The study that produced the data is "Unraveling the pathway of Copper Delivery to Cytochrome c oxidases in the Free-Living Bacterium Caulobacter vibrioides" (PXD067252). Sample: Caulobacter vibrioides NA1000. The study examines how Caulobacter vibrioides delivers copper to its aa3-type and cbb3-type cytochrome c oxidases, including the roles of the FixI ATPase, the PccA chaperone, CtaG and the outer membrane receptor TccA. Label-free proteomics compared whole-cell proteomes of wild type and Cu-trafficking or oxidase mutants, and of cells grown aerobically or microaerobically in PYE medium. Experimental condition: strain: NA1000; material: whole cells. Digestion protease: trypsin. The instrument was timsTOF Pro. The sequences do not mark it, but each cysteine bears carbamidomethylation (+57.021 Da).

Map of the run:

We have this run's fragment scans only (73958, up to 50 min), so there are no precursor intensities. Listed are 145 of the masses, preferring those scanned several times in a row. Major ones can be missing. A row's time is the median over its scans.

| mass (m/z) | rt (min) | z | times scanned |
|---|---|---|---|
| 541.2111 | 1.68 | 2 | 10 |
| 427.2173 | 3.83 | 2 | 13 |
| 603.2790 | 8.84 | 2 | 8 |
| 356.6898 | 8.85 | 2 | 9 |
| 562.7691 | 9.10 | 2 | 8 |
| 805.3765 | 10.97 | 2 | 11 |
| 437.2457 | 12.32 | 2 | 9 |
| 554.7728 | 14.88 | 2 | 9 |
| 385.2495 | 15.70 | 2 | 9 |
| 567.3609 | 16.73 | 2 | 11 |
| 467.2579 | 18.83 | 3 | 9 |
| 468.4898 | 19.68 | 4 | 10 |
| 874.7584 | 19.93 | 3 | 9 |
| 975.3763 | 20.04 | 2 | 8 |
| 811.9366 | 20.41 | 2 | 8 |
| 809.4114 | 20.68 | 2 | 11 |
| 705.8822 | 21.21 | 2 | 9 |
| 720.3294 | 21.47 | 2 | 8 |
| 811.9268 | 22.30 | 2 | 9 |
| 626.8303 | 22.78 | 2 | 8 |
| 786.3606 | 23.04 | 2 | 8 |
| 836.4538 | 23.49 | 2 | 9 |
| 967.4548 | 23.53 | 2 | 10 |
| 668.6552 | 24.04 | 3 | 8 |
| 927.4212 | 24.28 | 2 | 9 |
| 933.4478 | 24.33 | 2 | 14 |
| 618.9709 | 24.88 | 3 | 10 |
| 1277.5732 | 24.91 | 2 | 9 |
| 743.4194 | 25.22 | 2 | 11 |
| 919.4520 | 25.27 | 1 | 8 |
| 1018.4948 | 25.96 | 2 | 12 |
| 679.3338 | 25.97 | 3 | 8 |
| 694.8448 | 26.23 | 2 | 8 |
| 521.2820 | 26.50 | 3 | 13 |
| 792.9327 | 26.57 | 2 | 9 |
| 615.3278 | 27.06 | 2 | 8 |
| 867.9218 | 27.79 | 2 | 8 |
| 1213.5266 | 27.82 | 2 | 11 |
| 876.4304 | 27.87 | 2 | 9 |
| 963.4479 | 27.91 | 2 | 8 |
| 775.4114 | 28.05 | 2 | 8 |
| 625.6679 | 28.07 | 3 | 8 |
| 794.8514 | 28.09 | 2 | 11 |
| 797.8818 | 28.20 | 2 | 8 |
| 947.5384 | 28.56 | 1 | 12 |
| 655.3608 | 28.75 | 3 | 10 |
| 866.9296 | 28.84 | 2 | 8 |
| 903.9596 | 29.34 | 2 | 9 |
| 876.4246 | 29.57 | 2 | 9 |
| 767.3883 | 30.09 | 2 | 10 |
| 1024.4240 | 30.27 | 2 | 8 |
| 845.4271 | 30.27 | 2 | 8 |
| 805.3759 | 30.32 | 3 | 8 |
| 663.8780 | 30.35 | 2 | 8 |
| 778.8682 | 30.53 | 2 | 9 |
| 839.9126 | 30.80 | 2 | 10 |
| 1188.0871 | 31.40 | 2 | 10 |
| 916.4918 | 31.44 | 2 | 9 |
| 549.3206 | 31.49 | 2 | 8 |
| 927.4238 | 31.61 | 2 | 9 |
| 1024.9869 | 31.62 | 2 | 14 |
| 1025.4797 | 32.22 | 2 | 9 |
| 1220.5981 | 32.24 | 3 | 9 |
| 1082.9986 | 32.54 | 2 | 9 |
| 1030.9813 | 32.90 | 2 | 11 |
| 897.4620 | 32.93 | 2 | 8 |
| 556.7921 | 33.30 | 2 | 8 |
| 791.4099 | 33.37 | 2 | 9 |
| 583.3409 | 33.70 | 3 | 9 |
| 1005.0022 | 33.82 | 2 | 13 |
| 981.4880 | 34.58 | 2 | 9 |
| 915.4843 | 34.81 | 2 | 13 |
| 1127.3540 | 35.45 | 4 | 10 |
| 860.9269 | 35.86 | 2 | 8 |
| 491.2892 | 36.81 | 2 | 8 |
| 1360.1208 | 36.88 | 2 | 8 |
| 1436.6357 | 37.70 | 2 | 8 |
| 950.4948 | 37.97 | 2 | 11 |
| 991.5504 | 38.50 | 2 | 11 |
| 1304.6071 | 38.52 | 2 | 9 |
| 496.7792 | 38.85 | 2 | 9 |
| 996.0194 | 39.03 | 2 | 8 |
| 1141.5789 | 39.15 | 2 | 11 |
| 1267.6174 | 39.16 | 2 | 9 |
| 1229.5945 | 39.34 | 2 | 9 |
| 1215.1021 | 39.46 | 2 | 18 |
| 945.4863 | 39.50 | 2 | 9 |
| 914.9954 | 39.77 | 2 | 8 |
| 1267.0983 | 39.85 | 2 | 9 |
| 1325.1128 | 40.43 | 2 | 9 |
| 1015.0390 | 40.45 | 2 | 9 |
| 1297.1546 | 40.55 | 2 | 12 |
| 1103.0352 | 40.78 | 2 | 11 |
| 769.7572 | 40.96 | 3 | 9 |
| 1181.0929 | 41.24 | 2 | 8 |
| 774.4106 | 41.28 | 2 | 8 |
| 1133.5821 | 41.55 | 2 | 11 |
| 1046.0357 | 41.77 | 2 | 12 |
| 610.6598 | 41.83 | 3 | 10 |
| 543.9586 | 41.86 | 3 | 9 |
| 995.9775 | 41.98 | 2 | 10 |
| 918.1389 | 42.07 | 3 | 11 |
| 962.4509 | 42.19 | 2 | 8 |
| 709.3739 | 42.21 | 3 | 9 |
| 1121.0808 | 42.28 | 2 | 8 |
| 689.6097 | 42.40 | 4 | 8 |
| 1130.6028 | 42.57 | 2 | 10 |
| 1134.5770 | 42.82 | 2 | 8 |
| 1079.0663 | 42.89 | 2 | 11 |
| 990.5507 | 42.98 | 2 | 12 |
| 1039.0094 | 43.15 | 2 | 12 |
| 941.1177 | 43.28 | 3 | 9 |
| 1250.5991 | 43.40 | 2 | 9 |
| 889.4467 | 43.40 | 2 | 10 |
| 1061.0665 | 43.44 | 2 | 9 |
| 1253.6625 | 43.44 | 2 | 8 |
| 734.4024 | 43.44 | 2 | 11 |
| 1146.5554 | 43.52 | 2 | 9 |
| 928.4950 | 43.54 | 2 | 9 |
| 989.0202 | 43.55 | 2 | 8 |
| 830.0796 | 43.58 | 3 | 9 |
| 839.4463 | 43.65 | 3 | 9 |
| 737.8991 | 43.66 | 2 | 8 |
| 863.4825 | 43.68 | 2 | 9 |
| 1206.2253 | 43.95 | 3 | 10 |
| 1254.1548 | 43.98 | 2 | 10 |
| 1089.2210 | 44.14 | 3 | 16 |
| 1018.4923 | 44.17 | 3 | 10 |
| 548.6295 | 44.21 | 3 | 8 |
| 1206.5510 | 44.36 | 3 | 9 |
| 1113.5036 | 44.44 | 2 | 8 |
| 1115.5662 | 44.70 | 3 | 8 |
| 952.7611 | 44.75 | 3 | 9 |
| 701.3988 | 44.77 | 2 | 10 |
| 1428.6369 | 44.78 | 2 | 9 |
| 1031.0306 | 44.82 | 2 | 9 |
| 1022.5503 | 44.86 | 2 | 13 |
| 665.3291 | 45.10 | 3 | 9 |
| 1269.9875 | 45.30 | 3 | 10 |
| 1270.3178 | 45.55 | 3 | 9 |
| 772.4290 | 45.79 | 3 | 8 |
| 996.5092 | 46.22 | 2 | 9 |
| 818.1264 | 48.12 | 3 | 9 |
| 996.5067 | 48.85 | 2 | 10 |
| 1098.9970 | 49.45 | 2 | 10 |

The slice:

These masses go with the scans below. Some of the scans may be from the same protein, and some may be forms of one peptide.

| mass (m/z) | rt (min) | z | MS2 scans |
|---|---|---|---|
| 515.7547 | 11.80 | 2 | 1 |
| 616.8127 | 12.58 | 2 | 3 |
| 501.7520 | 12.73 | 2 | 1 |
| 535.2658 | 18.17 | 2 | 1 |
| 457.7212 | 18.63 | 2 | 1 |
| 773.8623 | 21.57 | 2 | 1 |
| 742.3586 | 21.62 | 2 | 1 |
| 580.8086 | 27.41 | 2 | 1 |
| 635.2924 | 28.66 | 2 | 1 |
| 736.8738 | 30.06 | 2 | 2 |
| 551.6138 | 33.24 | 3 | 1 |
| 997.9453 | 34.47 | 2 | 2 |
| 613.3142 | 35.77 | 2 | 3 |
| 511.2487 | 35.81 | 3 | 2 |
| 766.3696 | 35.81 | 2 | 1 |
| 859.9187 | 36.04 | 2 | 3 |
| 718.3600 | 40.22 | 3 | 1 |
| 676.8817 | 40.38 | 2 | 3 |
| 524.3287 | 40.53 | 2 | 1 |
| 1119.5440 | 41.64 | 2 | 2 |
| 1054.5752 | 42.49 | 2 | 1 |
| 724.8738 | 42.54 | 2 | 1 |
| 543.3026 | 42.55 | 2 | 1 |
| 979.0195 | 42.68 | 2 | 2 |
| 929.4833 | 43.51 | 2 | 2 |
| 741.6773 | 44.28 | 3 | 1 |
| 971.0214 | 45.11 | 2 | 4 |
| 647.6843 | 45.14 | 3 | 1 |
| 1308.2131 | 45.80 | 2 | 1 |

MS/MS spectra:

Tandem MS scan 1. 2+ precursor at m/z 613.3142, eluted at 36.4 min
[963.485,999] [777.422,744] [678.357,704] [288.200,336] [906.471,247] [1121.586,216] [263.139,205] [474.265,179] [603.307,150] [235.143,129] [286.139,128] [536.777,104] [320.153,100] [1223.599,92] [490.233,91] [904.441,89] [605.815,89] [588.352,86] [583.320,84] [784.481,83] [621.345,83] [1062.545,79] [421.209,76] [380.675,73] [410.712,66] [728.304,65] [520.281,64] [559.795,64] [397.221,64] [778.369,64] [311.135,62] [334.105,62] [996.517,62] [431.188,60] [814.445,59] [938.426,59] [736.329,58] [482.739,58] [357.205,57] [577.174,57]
Annotated peaks: y9 at 963.485, y7 at 777.422, y6 at 678.357, y2 at 288.200, y8 at 906.471, b2 at 263.139, y4 at 474.265, a2 at 235.143, int VGE at 286.139, y5 at 621.345, y10 at 1062.545, b4-H2O at 431.188, b9 at 938.426
Top hit: YVGEVGFADLR
Probability: 99%

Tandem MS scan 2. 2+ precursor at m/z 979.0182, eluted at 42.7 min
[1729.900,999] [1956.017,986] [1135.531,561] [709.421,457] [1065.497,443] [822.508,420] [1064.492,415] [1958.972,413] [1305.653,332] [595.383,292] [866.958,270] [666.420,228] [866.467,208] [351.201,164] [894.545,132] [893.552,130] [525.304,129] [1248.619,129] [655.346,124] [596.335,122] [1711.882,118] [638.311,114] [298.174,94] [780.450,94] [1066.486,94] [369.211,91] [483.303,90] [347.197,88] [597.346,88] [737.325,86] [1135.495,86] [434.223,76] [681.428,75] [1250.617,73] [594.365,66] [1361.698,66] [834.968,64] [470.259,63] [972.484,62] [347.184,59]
Annotated peaks: y17 at 1729.900, y11 at 1135.531, b7 at 709.421, y10 iso1 at 1065.497, b8 at 822.508, y10 at 1064.492, int PLSALI at 595.383, b9 at 893.552, b5 at 525.304, y12 at 1248.619, b6 at 596.335, y17-H2O at 1711.882, int PLS at 298.174, int PLSA at 369.211, y3 at 347.197, y4 at 434.223, a7 at 681.428, y13 at 1361.698
Top hit: NIPLSALIAPDGTM(ox)LSAEK
Probability: 90%

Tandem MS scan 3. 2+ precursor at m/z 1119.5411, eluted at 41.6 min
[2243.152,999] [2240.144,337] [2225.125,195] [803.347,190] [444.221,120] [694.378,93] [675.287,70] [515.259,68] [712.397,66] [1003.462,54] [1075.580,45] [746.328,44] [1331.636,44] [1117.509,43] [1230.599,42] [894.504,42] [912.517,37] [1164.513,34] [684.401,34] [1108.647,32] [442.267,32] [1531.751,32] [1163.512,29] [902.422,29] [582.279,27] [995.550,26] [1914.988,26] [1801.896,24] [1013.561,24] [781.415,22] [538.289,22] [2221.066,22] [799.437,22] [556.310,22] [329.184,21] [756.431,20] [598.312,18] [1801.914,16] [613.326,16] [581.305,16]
Annotated peaks: y18-H2O++ at 1003.462, b11 at 1075.580, y9 iso1 at 1164.513, y9 at 1163.512, b8 at 756.431
Top hit: LTQTGLAAYGVPLWGNCCTR
Probability: 60%
Other possibilities: something unlisted (confidence 40%)

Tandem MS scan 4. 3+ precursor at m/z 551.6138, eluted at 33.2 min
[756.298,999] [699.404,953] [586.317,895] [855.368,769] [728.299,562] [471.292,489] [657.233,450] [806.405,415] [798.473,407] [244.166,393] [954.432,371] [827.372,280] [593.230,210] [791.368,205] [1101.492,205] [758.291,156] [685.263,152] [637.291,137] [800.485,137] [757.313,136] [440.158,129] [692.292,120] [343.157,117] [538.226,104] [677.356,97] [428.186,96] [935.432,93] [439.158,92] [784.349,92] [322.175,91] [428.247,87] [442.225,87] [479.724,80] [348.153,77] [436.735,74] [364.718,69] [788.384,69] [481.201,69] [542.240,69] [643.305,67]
Annotated peaks: b7 at 756.298, y7 at 699.404, y6 at 586.317, b8 at 855.368, a7 at 728.299, y5 at 471.292, b6 at 657.233, y8 at 798.473, y2 at 244.166, b9 at 954.432, a8 at 827.372, b6-CH4SO at 593.230, b8-CH4SO at 791.368, b8++ at 428.186, int GHED at 439.158, int HEDV at 481.201
Top hit: AM(ox)GHEDVVVLDGGLPK
Probability: 90%

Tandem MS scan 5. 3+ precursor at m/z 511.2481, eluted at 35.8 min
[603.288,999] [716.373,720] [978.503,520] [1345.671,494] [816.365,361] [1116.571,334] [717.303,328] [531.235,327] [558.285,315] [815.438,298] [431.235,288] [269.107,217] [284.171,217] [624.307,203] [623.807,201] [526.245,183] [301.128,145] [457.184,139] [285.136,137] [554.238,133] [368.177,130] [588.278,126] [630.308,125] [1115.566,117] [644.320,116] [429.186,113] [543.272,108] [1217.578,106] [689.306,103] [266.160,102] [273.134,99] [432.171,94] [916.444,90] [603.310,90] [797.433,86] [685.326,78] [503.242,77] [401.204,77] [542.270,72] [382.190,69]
Annotated peaks: y5 at 603.288, y6 at 716.373, y8 at 978.503, y11 at 1345.671, b7 at 816.365, b6 at 717.303, int VMHY at 531.235, y9++ at 558.285, y7 at 815.438, y3 at 431.235, int MH at 269.107, y2 at 284.171, y10++ iso1 at 624.307, y10++ at 623.807, a5 at 526.245, int HY at 301.128, int GDFH at 457.184, int FH at 285.136, b5 at 554.238, int VMH at 368.177, y9 at 1115.566, a6 at 689.306, y2-H2O at 266.160, int HY-CO at 273.134, int MHY at 432.171, y7-H2O at 797.433
Top hit: DAVMHYVLGDFHK
Probability: 99%

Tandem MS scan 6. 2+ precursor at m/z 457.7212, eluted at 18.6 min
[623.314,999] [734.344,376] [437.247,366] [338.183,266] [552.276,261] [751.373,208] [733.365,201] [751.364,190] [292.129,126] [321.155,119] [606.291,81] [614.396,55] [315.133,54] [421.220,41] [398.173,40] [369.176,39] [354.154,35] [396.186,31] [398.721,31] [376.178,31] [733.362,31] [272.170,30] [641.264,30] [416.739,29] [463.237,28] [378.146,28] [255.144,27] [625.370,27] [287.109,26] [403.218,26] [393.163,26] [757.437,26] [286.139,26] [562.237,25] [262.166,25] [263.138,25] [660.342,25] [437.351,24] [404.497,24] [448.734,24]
Annotated peaks: y5 at 623.314, y6-NH3 at 734.344, y3 at 437.247, y2 at 338.183, y4 at 552.276, y6 at 751.373, b2 at 292.129, y2-NH3 at 321.155, y5-NH3 at 606.291, y6-H2O at 733.362, int ADV at 286.139, int VY at 263.138
Top hit: YQADVYR
Probability: 99%

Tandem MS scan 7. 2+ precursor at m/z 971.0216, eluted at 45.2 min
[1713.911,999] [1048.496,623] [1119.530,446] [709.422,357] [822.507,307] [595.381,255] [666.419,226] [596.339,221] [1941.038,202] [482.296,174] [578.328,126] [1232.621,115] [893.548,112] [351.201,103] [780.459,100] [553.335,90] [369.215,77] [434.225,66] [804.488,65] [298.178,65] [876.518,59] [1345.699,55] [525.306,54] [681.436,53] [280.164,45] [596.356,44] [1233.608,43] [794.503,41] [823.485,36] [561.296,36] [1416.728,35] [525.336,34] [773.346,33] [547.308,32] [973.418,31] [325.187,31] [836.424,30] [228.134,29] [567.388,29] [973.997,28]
Relative to scan 2, the neutral mass is about 15.99 Da lighter. Shared peaks include that scan's b5, b6, b7, b8, b9 and y4. Moved by the same mass: that scan's y10 to 1048.496, y11 to 1119.530, y12 to 1232.621, y13 to 1345.699, y17 to 1713.911.
Annotated peaks: y17 at 1713.911, y10 at 1048.496, y11 at 1119.530, b7 at 709.422, b8 at 822.507, int PLSALI at 595.381, b6 at 596.339, parent at 1941.038, int PLSAL at 482.296, b6-H2O at 578.328, y12 at 1232.621, b9 at 893.548, int PLSA at 369.215, y4 at 434.225, b8-H2O at 804.488, int PLS at 298.178, b9-NH3 at 876.518, y13 at 1345.699, b5 at 525.306, int PLS-H2O at 280.164, y14 at 1416.728, y5 at 547.308, b3 at 325.187, y8 at 836.424, b2 at 228.134
Top hit: NIPLSALIAPDGTMLSAEK
Probability: 99%

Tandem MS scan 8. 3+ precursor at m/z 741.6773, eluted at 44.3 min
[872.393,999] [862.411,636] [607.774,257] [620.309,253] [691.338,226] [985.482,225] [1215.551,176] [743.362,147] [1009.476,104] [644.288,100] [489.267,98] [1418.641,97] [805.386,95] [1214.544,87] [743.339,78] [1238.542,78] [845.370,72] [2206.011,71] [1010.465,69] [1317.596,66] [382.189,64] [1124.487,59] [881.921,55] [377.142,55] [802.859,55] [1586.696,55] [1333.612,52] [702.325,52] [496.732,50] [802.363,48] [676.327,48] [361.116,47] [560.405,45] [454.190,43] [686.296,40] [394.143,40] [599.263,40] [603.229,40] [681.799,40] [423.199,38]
Annotated peaks: b7 at 872.393, y8 at 862.411, b10++ at 607.774, y5 at 620.309, y6 at 691.338, b8 at 985.482, b6 at 743.362, y9 at 1009.476, b5 at 644.288, y4 at 489.267, b12 at 1418.641, y7 at 805.386, b10 at 1214.544, y11 at 1238.542, y8-NH3 at 845.370, b3 at 382.189, y10 at 1124.487, b14++ iso1 at 802.859, b14-NH3 at 1586.696, y12-H2O at 1333.612, y9-NH3++ at 496.732, b14++ at 802.363, y12++ at 676.327, int MND at 361.116, int MFD at 394.143, b10-NH3++ at 599.263, y8-NH3++ at 423.199
Top hit: IHMFDVEINDFGNAMNDLK
Probability: 99%

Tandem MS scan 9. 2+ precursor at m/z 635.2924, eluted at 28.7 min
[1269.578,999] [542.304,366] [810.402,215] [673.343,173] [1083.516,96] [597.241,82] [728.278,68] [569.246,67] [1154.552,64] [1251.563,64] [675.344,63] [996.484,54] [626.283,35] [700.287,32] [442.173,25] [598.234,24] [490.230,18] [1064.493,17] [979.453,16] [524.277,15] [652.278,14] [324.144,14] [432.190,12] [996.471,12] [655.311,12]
Annotated peaks: parent at 1269.578, y5 at 542.304, y7 at 810.402, y6 at 673.343, y9 at 1083.516, b5 at 597.241, b6 at 728.278, a5 at 569.246, y10 at 1154.552, y8 at 996.484, parent-H2O++ at 626.283, a6 at 700.287, b4-H2O at 442.173, y8-NH3++ at 490.230, y8-NH3 at 979.453, int WH at 324.144
Top hit: DASWHMPAAQR
Probability: 99%

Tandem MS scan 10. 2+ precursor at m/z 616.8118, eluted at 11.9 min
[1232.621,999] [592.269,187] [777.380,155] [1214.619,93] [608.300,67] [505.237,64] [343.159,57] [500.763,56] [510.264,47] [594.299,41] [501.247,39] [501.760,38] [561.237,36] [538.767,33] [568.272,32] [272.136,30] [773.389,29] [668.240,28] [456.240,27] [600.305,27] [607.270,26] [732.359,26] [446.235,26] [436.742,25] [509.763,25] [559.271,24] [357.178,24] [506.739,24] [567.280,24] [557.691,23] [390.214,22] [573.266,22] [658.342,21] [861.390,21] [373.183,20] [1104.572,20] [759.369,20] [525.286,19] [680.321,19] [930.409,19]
Annotated peaks: -
Top hit: no peptide assigned

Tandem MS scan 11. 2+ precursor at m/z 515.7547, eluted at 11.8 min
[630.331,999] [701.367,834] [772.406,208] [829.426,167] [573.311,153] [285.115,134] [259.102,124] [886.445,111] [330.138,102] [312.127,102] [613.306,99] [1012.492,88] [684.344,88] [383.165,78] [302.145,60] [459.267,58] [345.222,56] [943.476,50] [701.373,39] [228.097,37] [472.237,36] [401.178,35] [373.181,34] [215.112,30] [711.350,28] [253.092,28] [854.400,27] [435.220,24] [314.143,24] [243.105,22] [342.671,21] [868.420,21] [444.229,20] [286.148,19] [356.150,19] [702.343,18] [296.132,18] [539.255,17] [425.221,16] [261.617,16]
Annotated peaks: y6 at 630.331, y7 at 701.367, y8 at 772.406, y9 at 829.426, y5 at 573.311, b4 at 259.102, y10 at 886.445, b5 at 330.138, b5-H2O at 312.127, y6-NH3 at 613.306, y7-NH3 at 684.344, b6-H2O at 383.165, a5 at 302.145, y4 at 459.267, y3 at 345.222, y11 at 943.476, y11++ at 472.237, b6 at 401.178, a6 at 373.181, y10-NH3++ at 435.220, int AAGN at 314.143, y7-NH3++ at 342.671
Top hit: SGGGAAGNNGIR
Probability: 99%

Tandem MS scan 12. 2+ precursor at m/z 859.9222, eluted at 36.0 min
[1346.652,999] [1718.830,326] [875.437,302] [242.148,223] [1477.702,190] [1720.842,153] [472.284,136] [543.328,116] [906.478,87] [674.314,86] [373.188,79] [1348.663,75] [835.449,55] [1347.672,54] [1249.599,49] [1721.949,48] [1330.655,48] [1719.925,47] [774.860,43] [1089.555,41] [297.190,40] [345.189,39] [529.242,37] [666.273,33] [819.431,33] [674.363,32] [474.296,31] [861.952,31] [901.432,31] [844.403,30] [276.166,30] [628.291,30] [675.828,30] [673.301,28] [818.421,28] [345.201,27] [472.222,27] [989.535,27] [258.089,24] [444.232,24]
Annotated peaks: y13 at 1346.652, parent at 1718.830, y9 at 875.437, b3 at 242.148, y14 at 1477.702, y4 at 472.284, y5 at 543.328, b4 at 373.188, y12 at 1249.599, y15++ at 774.860, y11 at 1089.555, int PCTLG at 529.242, y6 at 674.363, b9 at 901.432, b8 at 844.403, y2 at 276.166, y8 at 818.421, int PCTL at 472.222, int PC at 258.089
Top hit: AVAMPCTLGGSMAPVTR
Probability: 99%

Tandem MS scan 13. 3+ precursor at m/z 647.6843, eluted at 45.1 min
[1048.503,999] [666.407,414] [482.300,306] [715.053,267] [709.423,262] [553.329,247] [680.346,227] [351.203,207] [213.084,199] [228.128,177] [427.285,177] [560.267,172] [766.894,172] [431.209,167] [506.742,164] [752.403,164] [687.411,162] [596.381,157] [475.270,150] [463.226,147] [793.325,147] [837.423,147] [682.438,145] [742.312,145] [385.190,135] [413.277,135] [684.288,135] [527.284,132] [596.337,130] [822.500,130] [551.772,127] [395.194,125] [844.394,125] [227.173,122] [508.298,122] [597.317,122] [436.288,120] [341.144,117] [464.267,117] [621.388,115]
The same neutral mass as scan 7, at another charge and at about the same time. Recurring here: scan 7's b6, b7, b8 and y10.
Annotated peaks: y10 at 1048.503, b7 at 709.423, y11++ at 560.267, y15++ at 752.403, b6 at 596.337, b8 at 822.500, int APDG at 341.144
Top hit: NIPLSALIAPDGTMLSAEK
Probability: 90%

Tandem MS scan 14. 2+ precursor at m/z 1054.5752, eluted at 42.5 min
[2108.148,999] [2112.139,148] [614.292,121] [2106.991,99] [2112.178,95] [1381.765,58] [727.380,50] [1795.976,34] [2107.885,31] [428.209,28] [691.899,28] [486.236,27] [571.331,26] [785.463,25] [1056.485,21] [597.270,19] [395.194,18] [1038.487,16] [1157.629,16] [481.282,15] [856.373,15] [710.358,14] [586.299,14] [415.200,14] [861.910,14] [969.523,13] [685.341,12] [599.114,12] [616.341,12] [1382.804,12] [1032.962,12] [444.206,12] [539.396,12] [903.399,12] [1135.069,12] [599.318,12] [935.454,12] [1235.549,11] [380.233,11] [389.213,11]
Annotated peaks: parent at 2108.148, b5 at 614.292, y13 at 1381.765, b6 at 727.380, y16 at 1795.976, b4 at 428.209, y7 at 785.463, b5-NH3 at 597.270, b6-NH3 at 710.358, a5 at 586.299
Top hit: AQIDWIPLEIGSVRPTQGK
Probability: 90%

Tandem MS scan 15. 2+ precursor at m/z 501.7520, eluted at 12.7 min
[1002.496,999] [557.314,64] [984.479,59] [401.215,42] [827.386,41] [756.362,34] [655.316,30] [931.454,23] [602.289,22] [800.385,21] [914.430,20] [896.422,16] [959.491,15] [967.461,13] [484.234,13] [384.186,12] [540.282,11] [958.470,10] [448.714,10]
Annotated peaks: -
Top hit: none found

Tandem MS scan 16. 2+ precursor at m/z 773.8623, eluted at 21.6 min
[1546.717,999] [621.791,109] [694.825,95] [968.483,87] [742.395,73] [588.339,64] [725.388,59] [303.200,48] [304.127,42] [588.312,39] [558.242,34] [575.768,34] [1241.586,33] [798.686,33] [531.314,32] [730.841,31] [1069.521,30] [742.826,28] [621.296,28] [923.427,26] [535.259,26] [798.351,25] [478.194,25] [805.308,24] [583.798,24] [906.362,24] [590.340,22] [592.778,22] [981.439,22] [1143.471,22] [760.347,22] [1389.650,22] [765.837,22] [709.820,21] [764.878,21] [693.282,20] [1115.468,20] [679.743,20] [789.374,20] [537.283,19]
Annotated peaks: y6 at 588.339, y7 at 725.388, y3 at 303.200, y5 at 531.314, b5 at 478.194, b7 at 693.282
Top hit: SAFGDTNQHGVEGVK as its M+1 isotope
Probability: 75%
Other possibilities: something unlisted (confidence 25%)

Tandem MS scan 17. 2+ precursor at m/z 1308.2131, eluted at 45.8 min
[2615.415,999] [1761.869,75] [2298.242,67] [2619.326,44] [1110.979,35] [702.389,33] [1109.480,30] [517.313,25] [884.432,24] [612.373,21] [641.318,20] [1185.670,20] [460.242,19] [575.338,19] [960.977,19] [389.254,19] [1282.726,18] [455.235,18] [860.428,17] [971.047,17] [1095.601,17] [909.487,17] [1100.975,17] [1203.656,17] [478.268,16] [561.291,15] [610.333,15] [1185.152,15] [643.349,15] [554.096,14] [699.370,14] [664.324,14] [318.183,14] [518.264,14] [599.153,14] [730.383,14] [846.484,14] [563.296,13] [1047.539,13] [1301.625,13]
Annotated peaks: parent at 2615.415, y24 at 2298.242, y8 at 702.389, y5 at 517.313, y3 at 389.254, y25++ at 1185.152, b3 at 318.183, b7 at 730.383
Top hit: FVAPFPAEVLSAQALATSIGGAGATLR
Probability: 60%
Other possibilities: something unlisted (confidence 40%)

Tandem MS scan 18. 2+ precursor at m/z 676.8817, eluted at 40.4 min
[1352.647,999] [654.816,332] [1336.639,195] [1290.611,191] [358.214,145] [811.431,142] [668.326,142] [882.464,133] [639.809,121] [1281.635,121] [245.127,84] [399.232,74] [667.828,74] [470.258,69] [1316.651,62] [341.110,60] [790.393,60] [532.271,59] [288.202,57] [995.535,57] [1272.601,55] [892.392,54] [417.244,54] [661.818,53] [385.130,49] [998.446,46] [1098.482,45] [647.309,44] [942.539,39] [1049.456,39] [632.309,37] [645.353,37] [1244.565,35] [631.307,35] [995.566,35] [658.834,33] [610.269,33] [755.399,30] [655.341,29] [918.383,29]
Annotated peaks: b3 at 358.214, y8 at 811.431, y9 at 882.464, b2 at 245.127, y4 at 470.258, y10 at 995.566
Top hit: MLILAGLGNPEPK
Probability: 90%

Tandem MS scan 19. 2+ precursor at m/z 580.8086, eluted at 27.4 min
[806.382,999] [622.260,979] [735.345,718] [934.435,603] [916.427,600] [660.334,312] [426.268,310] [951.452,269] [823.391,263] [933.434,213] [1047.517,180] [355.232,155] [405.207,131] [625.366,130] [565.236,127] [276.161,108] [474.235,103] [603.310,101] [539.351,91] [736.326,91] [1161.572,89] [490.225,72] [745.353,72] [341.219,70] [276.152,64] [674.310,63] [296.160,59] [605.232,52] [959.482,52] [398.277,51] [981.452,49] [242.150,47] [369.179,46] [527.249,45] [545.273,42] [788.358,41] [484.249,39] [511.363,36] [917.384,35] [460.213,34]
Annotated peaks: y7 at 806.382, y5 at 622.260, y6 at 735.345, y8 at 934.435, y8-H2O at 916.427, b4 at 426.268, y9 at 1047.517, b3 at 355.232, y3 at 405.207, y4 at 565.236, y2 at 276.161, b5 at 539.351, y5-NH3 at 605.232, int LQ at 242.150
Top hit: ILQALGCETR
Probability: 99%

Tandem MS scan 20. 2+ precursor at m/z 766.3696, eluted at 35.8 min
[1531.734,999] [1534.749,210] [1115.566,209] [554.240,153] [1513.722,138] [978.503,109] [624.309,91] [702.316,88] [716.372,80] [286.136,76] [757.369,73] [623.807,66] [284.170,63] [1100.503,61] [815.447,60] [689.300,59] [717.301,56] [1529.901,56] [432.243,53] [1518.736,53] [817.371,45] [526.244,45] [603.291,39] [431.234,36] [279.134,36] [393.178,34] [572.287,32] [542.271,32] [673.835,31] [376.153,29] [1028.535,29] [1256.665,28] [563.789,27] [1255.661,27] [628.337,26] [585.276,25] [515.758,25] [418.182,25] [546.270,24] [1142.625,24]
The same neutral mass as scan 5, in a different charge state and at about the same time. Recurring here: that scan's y2, y3, y5, y6, y7, y8, y9 and y10++.
Annotated peaks: parent at 1531.734, y9 at 1115.566, b5 at 554.240, y8 at 978.503, y10++ iso1 at 624.309, y6 at 716.372, b3 at 286.136, parent-H2O++ at 757.369, y10++ at 623.807, y2 at 284.170, y7 at 815.447, b6 at 717.301, a5 at 526.244, y5 at 603.291, y3 at 431.234, y5-H2O at 585.276, y4 at 546.270
Top hit: DAVMHYVLGDFHK
Probability: 99%

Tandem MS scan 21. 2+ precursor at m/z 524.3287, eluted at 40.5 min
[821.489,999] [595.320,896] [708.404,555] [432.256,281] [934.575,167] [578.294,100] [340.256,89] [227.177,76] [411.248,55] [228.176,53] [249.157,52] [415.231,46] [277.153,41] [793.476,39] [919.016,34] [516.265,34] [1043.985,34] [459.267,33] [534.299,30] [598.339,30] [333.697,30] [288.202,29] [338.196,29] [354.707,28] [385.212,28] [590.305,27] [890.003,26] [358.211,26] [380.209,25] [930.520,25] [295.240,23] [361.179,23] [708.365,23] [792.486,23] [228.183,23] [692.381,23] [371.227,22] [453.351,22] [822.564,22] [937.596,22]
Annotated peaks: y7 at 821.489, y5 at 595.320, y6 at 708.404, y4 at 432.256, y8 at 934.575, y5-NH3 at 578.294, b3 at 340.256, b2 at 227.177, y7++ at 411.248, y4-NH3 at 415.231, int LY at 277.153, y2 at 288.202, y6++ at 354.707, y3-NH3 at 358.211, b4 at 453.351
Top hit: ILLLYGSLR
Probability: 99%

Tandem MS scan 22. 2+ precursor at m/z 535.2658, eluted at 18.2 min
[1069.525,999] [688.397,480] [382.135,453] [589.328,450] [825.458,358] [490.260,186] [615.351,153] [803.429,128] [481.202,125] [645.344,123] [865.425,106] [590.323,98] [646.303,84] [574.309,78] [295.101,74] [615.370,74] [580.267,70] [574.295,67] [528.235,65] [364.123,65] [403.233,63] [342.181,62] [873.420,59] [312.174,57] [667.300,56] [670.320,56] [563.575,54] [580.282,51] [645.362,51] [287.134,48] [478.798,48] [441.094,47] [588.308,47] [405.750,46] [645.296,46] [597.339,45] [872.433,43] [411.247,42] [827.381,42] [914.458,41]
Annotated peaks: -
Top hit: not identified

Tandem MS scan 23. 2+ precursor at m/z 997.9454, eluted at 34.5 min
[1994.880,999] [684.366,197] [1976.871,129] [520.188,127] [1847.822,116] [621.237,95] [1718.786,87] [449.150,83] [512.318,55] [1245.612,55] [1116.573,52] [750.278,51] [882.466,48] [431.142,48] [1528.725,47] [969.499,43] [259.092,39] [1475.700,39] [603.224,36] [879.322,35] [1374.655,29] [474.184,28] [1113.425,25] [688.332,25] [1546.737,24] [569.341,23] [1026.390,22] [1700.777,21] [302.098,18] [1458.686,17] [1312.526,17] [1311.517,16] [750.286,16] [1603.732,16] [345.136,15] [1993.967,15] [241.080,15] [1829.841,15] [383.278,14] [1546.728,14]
Annotated peaks: parent at 1994.880, b6 at 684.366, y5 at 520.188, b17 at 1847.822, y6 at 621.237, b16 at 1718.786, y4 at 449.150, b4 at 512.318, b11 at 1245.612, b10 at 1116.573, y7 at 750.278, b8 at 882.466, y4-H2O at 431.142, b14-H2O at 1528.725, b9 at 969.499, y2-H2O at 259.092, b13 at 1475.700, y6-H2O at 603.224, y8 at 879.322, b12 at 1374.655, y10 at 1113.425, b14 at 1546.737, b5 at 569.341, y9 at 1026.390, b16-H2O at 1700.777, int EGD at 302.098, b13-NH3 at 1458.686, y12 iso1 at 1312.526, y12 at 1311.517, b3 at 383.278
Top hit: LRLEGDPTSFEETAGDEE
Probability: 99%

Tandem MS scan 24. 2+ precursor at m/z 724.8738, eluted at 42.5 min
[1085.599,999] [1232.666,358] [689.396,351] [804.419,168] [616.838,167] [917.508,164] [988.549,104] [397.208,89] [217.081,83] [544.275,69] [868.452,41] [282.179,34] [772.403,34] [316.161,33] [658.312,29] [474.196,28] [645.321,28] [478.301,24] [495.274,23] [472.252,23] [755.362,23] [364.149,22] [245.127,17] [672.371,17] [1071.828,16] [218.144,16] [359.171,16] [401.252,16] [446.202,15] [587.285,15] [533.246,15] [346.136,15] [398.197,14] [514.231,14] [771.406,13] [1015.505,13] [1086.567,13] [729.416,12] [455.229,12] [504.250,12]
Annotated peaks: y10 at 1085.599, y11 at 1232.666, y6 at 689.396, y7 at 804.419, y11++ at 616.838, y8 at 917.508, y9 at 988.549, int PALD at 397.208, b2 at 217.081, int PAL at 282.179, int DPNF at 474.196, b6 at 645.321, y4 at 478.301, int PNFL at 472.252, b3 at 364.149, int FP at 245.127, y6-NH3 at 672.371, int PNF at 359.171, b3-H2O at 346.136, b5-H2O at 514.231
Top hit: SEFPALDPNFLAK
Probability: 99%

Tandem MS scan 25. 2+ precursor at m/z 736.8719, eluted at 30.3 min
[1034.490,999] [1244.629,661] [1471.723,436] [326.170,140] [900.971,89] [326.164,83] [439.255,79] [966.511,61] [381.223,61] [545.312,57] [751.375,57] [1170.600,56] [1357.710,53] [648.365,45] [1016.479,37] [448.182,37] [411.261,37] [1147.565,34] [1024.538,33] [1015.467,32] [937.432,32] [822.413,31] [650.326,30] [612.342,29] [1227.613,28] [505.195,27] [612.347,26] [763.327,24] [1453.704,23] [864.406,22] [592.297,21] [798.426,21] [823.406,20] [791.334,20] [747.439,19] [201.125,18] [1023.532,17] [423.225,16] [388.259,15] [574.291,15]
Annotated peaks: y10 at 1034.490, y12 at 1244.629, b3 at 326.170, b4 at 439.255, y3 at 381.223, y7 at 751.375, y13 at 1357.710, y10-H2O at 1016.479, a4 at 411.261, y11 at 1147.565, y9 at 937.432, y8 at 822.413, y6 at 650.326, y12-NH3 at 1227.613, a2 at 201.125, int PLPD at 423.225, y11++ at 574.291
Top hit: DLPLPDATGPDHPK
Probability: 99%
Likely interfering peptide: GGGEFGPAWHSAGLK, charge 2, m/z 735.86; its peaks: b5 at 448.182, y6 at 612.347, y7 at 798.426, y9 at 966.511, y10 at 1023.532, y11 at 1170.600

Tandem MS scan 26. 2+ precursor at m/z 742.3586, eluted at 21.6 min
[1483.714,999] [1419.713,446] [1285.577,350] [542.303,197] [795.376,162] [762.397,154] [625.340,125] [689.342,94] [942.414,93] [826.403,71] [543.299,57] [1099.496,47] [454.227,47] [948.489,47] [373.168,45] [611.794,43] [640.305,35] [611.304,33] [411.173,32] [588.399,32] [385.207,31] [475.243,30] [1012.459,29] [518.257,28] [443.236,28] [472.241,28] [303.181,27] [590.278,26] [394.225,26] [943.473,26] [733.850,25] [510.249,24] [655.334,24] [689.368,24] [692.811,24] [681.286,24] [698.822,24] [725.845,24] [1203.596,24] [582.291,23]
Annotated peaks: parent at 1483.714, y11 at 1285.577, y5 at 542.303, b7 at 795.376, y7-CH4SO at 762.397, y6-CH4SO at 625.340, y6 at 689.342, b8 at 942.414, y7 at 826.403, y9 at 1099.496, b5-H2O at 454.227, b6-H2O at 640.305, b4 at 385.207, b5 at 472.241, y2 at 303.181, parent-NH3++ at 733.850
Top hit: VVDASWHM(ox)PAAQR
Probability: 99%

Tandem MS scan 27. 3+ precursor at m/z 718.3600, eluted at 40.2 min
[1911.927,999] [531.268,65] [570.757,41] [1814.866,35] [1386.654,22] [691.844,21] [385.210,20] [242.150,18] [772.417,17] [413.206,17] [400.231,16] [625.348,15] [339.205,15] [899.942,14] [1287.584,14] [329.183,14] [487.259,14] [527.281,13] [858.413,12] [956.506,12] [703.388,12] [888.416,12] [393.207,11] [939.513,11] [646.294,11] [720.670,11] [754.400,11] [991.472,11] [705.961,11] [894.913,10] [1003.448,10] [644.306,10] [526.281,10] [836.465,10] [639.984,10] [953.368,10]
Annotated peaks: y17 at 1911.927, y5 at 531.268, y10++ at 570.757, y16 at 1814.866, y12 at 1386.654, b2 at 242.150, int PTDV at 413.206, y4 at 400.231, b3 at 339.205, y11 at 1287.584, y8 at 888.416, y6 at 646.294, b13++ at 754.400, y9 at 1003.448, y11++ at 644.306
Top hit: LQPTDVIVFHDEIDMAPGR
Probability: 99%

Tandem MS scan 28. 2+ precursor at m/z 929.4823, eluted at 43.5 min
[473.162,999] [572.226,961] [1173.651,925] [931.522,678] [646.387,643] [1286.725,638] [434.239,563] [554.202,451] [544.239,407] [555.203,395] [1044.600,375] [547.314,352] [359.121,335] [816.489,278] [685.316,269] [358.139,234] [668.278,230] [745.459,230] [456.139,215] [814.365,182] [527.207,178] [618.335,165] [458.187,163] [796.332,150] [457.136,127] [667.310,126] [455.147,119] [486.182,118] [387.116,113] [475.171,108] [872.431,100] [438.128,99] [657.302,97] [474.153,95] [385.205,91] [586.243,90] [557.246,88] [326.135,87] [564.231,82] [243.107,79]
Annotated peaks: b4 at 473.162, b5 at 572.226, y11 at 1173.651, y9 at 931.522, y6 at 646.387, y12 at 1286.725, y4 at 434.239, a5 at 544.239, b5-NH3 at 555.203, y10 at 1044.600, y5 at 547.314, int DQD at 359.121, y8 at 816.489, b6 at 685.316, b3 at 358.139, b6-NH3 at 668.278, y7 at 745.459, b4-NH3 at 456.139, b7 at 814.365, int DQDV at 458.187, b7-H2O at 796.332, b6-H2O at 667.310, b4-H2O at 455.147
Top hit: NDQDVLELDAVVITASR
Probability: 99%

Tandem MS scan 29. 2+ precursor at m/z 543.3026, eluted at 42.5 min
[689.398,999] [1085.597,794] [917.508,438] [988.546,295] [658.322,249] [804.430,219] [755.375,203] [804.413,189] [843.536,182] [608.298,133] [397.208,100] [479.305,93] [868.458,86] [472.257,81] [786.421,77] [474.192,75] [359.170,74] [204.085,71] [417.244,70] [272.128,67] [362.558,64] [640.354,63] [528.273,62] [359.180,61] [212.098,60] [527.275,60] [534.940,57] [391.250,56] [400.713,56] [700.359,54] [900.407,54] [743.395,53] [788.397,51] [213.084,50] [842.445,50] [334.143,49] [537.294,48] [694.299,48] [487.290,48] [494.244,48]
Relative to scan 24, the neutral mass is about 363.14 Da lighter. Recurring here: that scan's y6, y7, y8 and y9.
Annotated peaks: y6 at 689.398, parent at 1085.597, y8 at 917.508, y9 at 988.546, y7 at 804.430, b7 at 755.375, b6 at 608.298, b4 at 397.208, b8 at 868.458, int PNFL at 472.257, y7-H2O at 786.421, int PNF at 359.170
Top hit: PALDPNFLAK
Probability: 99%

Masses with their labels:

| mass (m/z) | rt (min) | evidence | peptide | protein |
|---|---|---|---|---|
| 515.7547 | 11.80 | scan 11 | SGGGAAGNNGIR | pth |
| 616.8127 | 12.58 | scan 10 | unlabelled | - |
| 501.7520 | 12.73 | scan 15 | unlabelled | - |
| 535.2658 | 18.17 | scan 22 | unlabelled | - |
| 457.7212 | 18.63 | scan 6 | YQADVYR | 3-mercaptopyruvate sulfurtransferase (A0A0H3C879) |
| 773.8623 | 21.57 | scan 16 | SAFGDTNQHGVEGVK as its M+1 isotope (uncertain) | methylmalonate-semialdehyde dehydrogenase (CoA acylating) (A0A0H3CA89), if the peptide is right |
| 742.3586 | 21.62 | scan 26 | VVDASWHM(ox)PAAQR | 3-mercaptopyruvate sulfurtransferase (A0A0H3C879) |
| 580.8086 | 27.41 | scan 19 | ILQALGCETR | NADPH-dependent FMN reductase ArsH (A0A0H3C6Z4) |
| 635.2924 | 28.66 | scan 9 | DASWHMPAAQR | 3-mercaptopyruvate sulfurtransferase (A0A0H3C879) |
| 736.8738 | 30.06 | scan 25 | DLPLPDATGPDHPK | NADPH-dependent FMN reductase ArsH (A0A0H3C6Z4) |
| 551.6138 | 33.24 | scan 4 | AM(ox)GHEDVVVLDGGLPK | 3-mercaptopyruvate sulfurtransferase (A0A0H3C879) |
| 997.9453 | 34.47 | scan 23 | LRLEGDPTSFEETAGDEE | DUF3253 domain-containing protein (A0A0H3ICZ1) |
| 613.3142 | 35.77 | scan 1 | YVGEVGFADLR | Ribosomal-protein-alanine acetyltransferase (A0A0H3C8Q8) |
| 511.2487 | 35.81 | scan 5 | DAVMHYVLGDFHK | pth |
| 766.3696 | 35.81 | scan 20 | DAVMHYVLGDFHK | pth |
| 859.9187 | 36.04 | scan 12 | AVAMPCTLGGSMAPVTR | Tryptophan halogenase (A0A0H3CAY9) |
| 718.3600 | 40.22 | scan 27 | LQPTDVIVFHDEIDMAPGR | pth |
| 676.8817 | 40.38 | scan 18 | MLILAGLGNPEPK | pth |
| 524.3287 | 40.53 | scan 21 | ILLLYGSLR | NADPH-dependent FMN reductase ArsH (A0A0H3C6Z4) |
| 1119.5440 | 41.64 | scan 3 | LTQTGLAAYGVPLWGNCCTR (uncertain) | TonB-dependent receptor SucA (A0A0H3C7C3), if the peptide is right |
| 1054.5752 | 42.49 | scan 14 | AQIDWIPLEIGSVRPTQGK | NADPH-dependent FMN reductase ArsH (A0A0H3C6Z4) |
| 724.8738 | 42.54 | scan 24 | SEFPALDPNFLAK | NADPH-dependent FMN reductase ArsH (A0A0H3C6Z4) |
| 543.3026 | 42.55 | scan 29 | PALDPNFLAK | NADPH-dependent FMN reductase ArsH (A0A0H3C6Z4) |
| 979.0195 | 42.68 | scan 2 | NIPLSALIAPDGTM(ox)LSAEK | 3-mercaptopyruvate sulfurtransferase (A0A0H3C879) |
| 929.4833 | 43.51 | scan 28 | NDQDVLELDAVVITASR | TonB-dependent receptor SucA (A0A0H3C7C3) |
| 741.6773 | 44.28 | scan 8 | IHMFDVEINDFGNAMNDLK | TonB-dependent receptor SucA (A0A0H3C7C3) |
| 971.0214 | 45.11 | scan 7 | NIPLSALIAPDGTMLSAEK | 3-mercaptopyruvate sulfurtransferase (A0A0H3C879) |
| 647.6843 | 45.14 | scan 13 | NIPLSALIAPDGTMLSAEK | 3-mercaptopyruvate sulfurtransferase (A0A0H3C879) |
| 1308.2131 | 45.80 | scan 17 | FVAPFPAEVLSAQALATSIGGAGATLR (uncertain) | TonB-dependent receptor SucA (A0A0H3C7C3), if the peptide is right |

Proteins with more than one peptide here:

- Scans 2, 4, 6, 7, 9, 13 and 26: 5 peptides of 3-mercaptopyruvate sulfurtransferase (CCNA_01492, A0A0H3C879). These scans cover residues 25-37, 111-126, 150-156 and 202-220 of its 285 residues.
- Scans 5, 11, 18, 20 and 27: 4 peptides of Peptidyl-tRNA hydrolase (pth, B8GZU8). These scans cover residues 1-13, 85-103, 108-119 and 143-155 of its 205 residues.
- Scans 8 and 28: 2 peptides of TonB-dependent receptor SucA (CCNA_01194, A0A0H3C7C3). These scans cover residues 31-47 and 399-417 of its 817 residues. Scans 3 and 17 may belong here too.
- Scans 14, 19, 21, 24, 25 and 29: 6 peptides of NADPH-dependent FMN reductase ArsH (CCNA_01574, A0A0H3C6Z4). These scans cover residues 2-14, 32-40, 55-64, 70-83 and 114-132 of its 244 residues.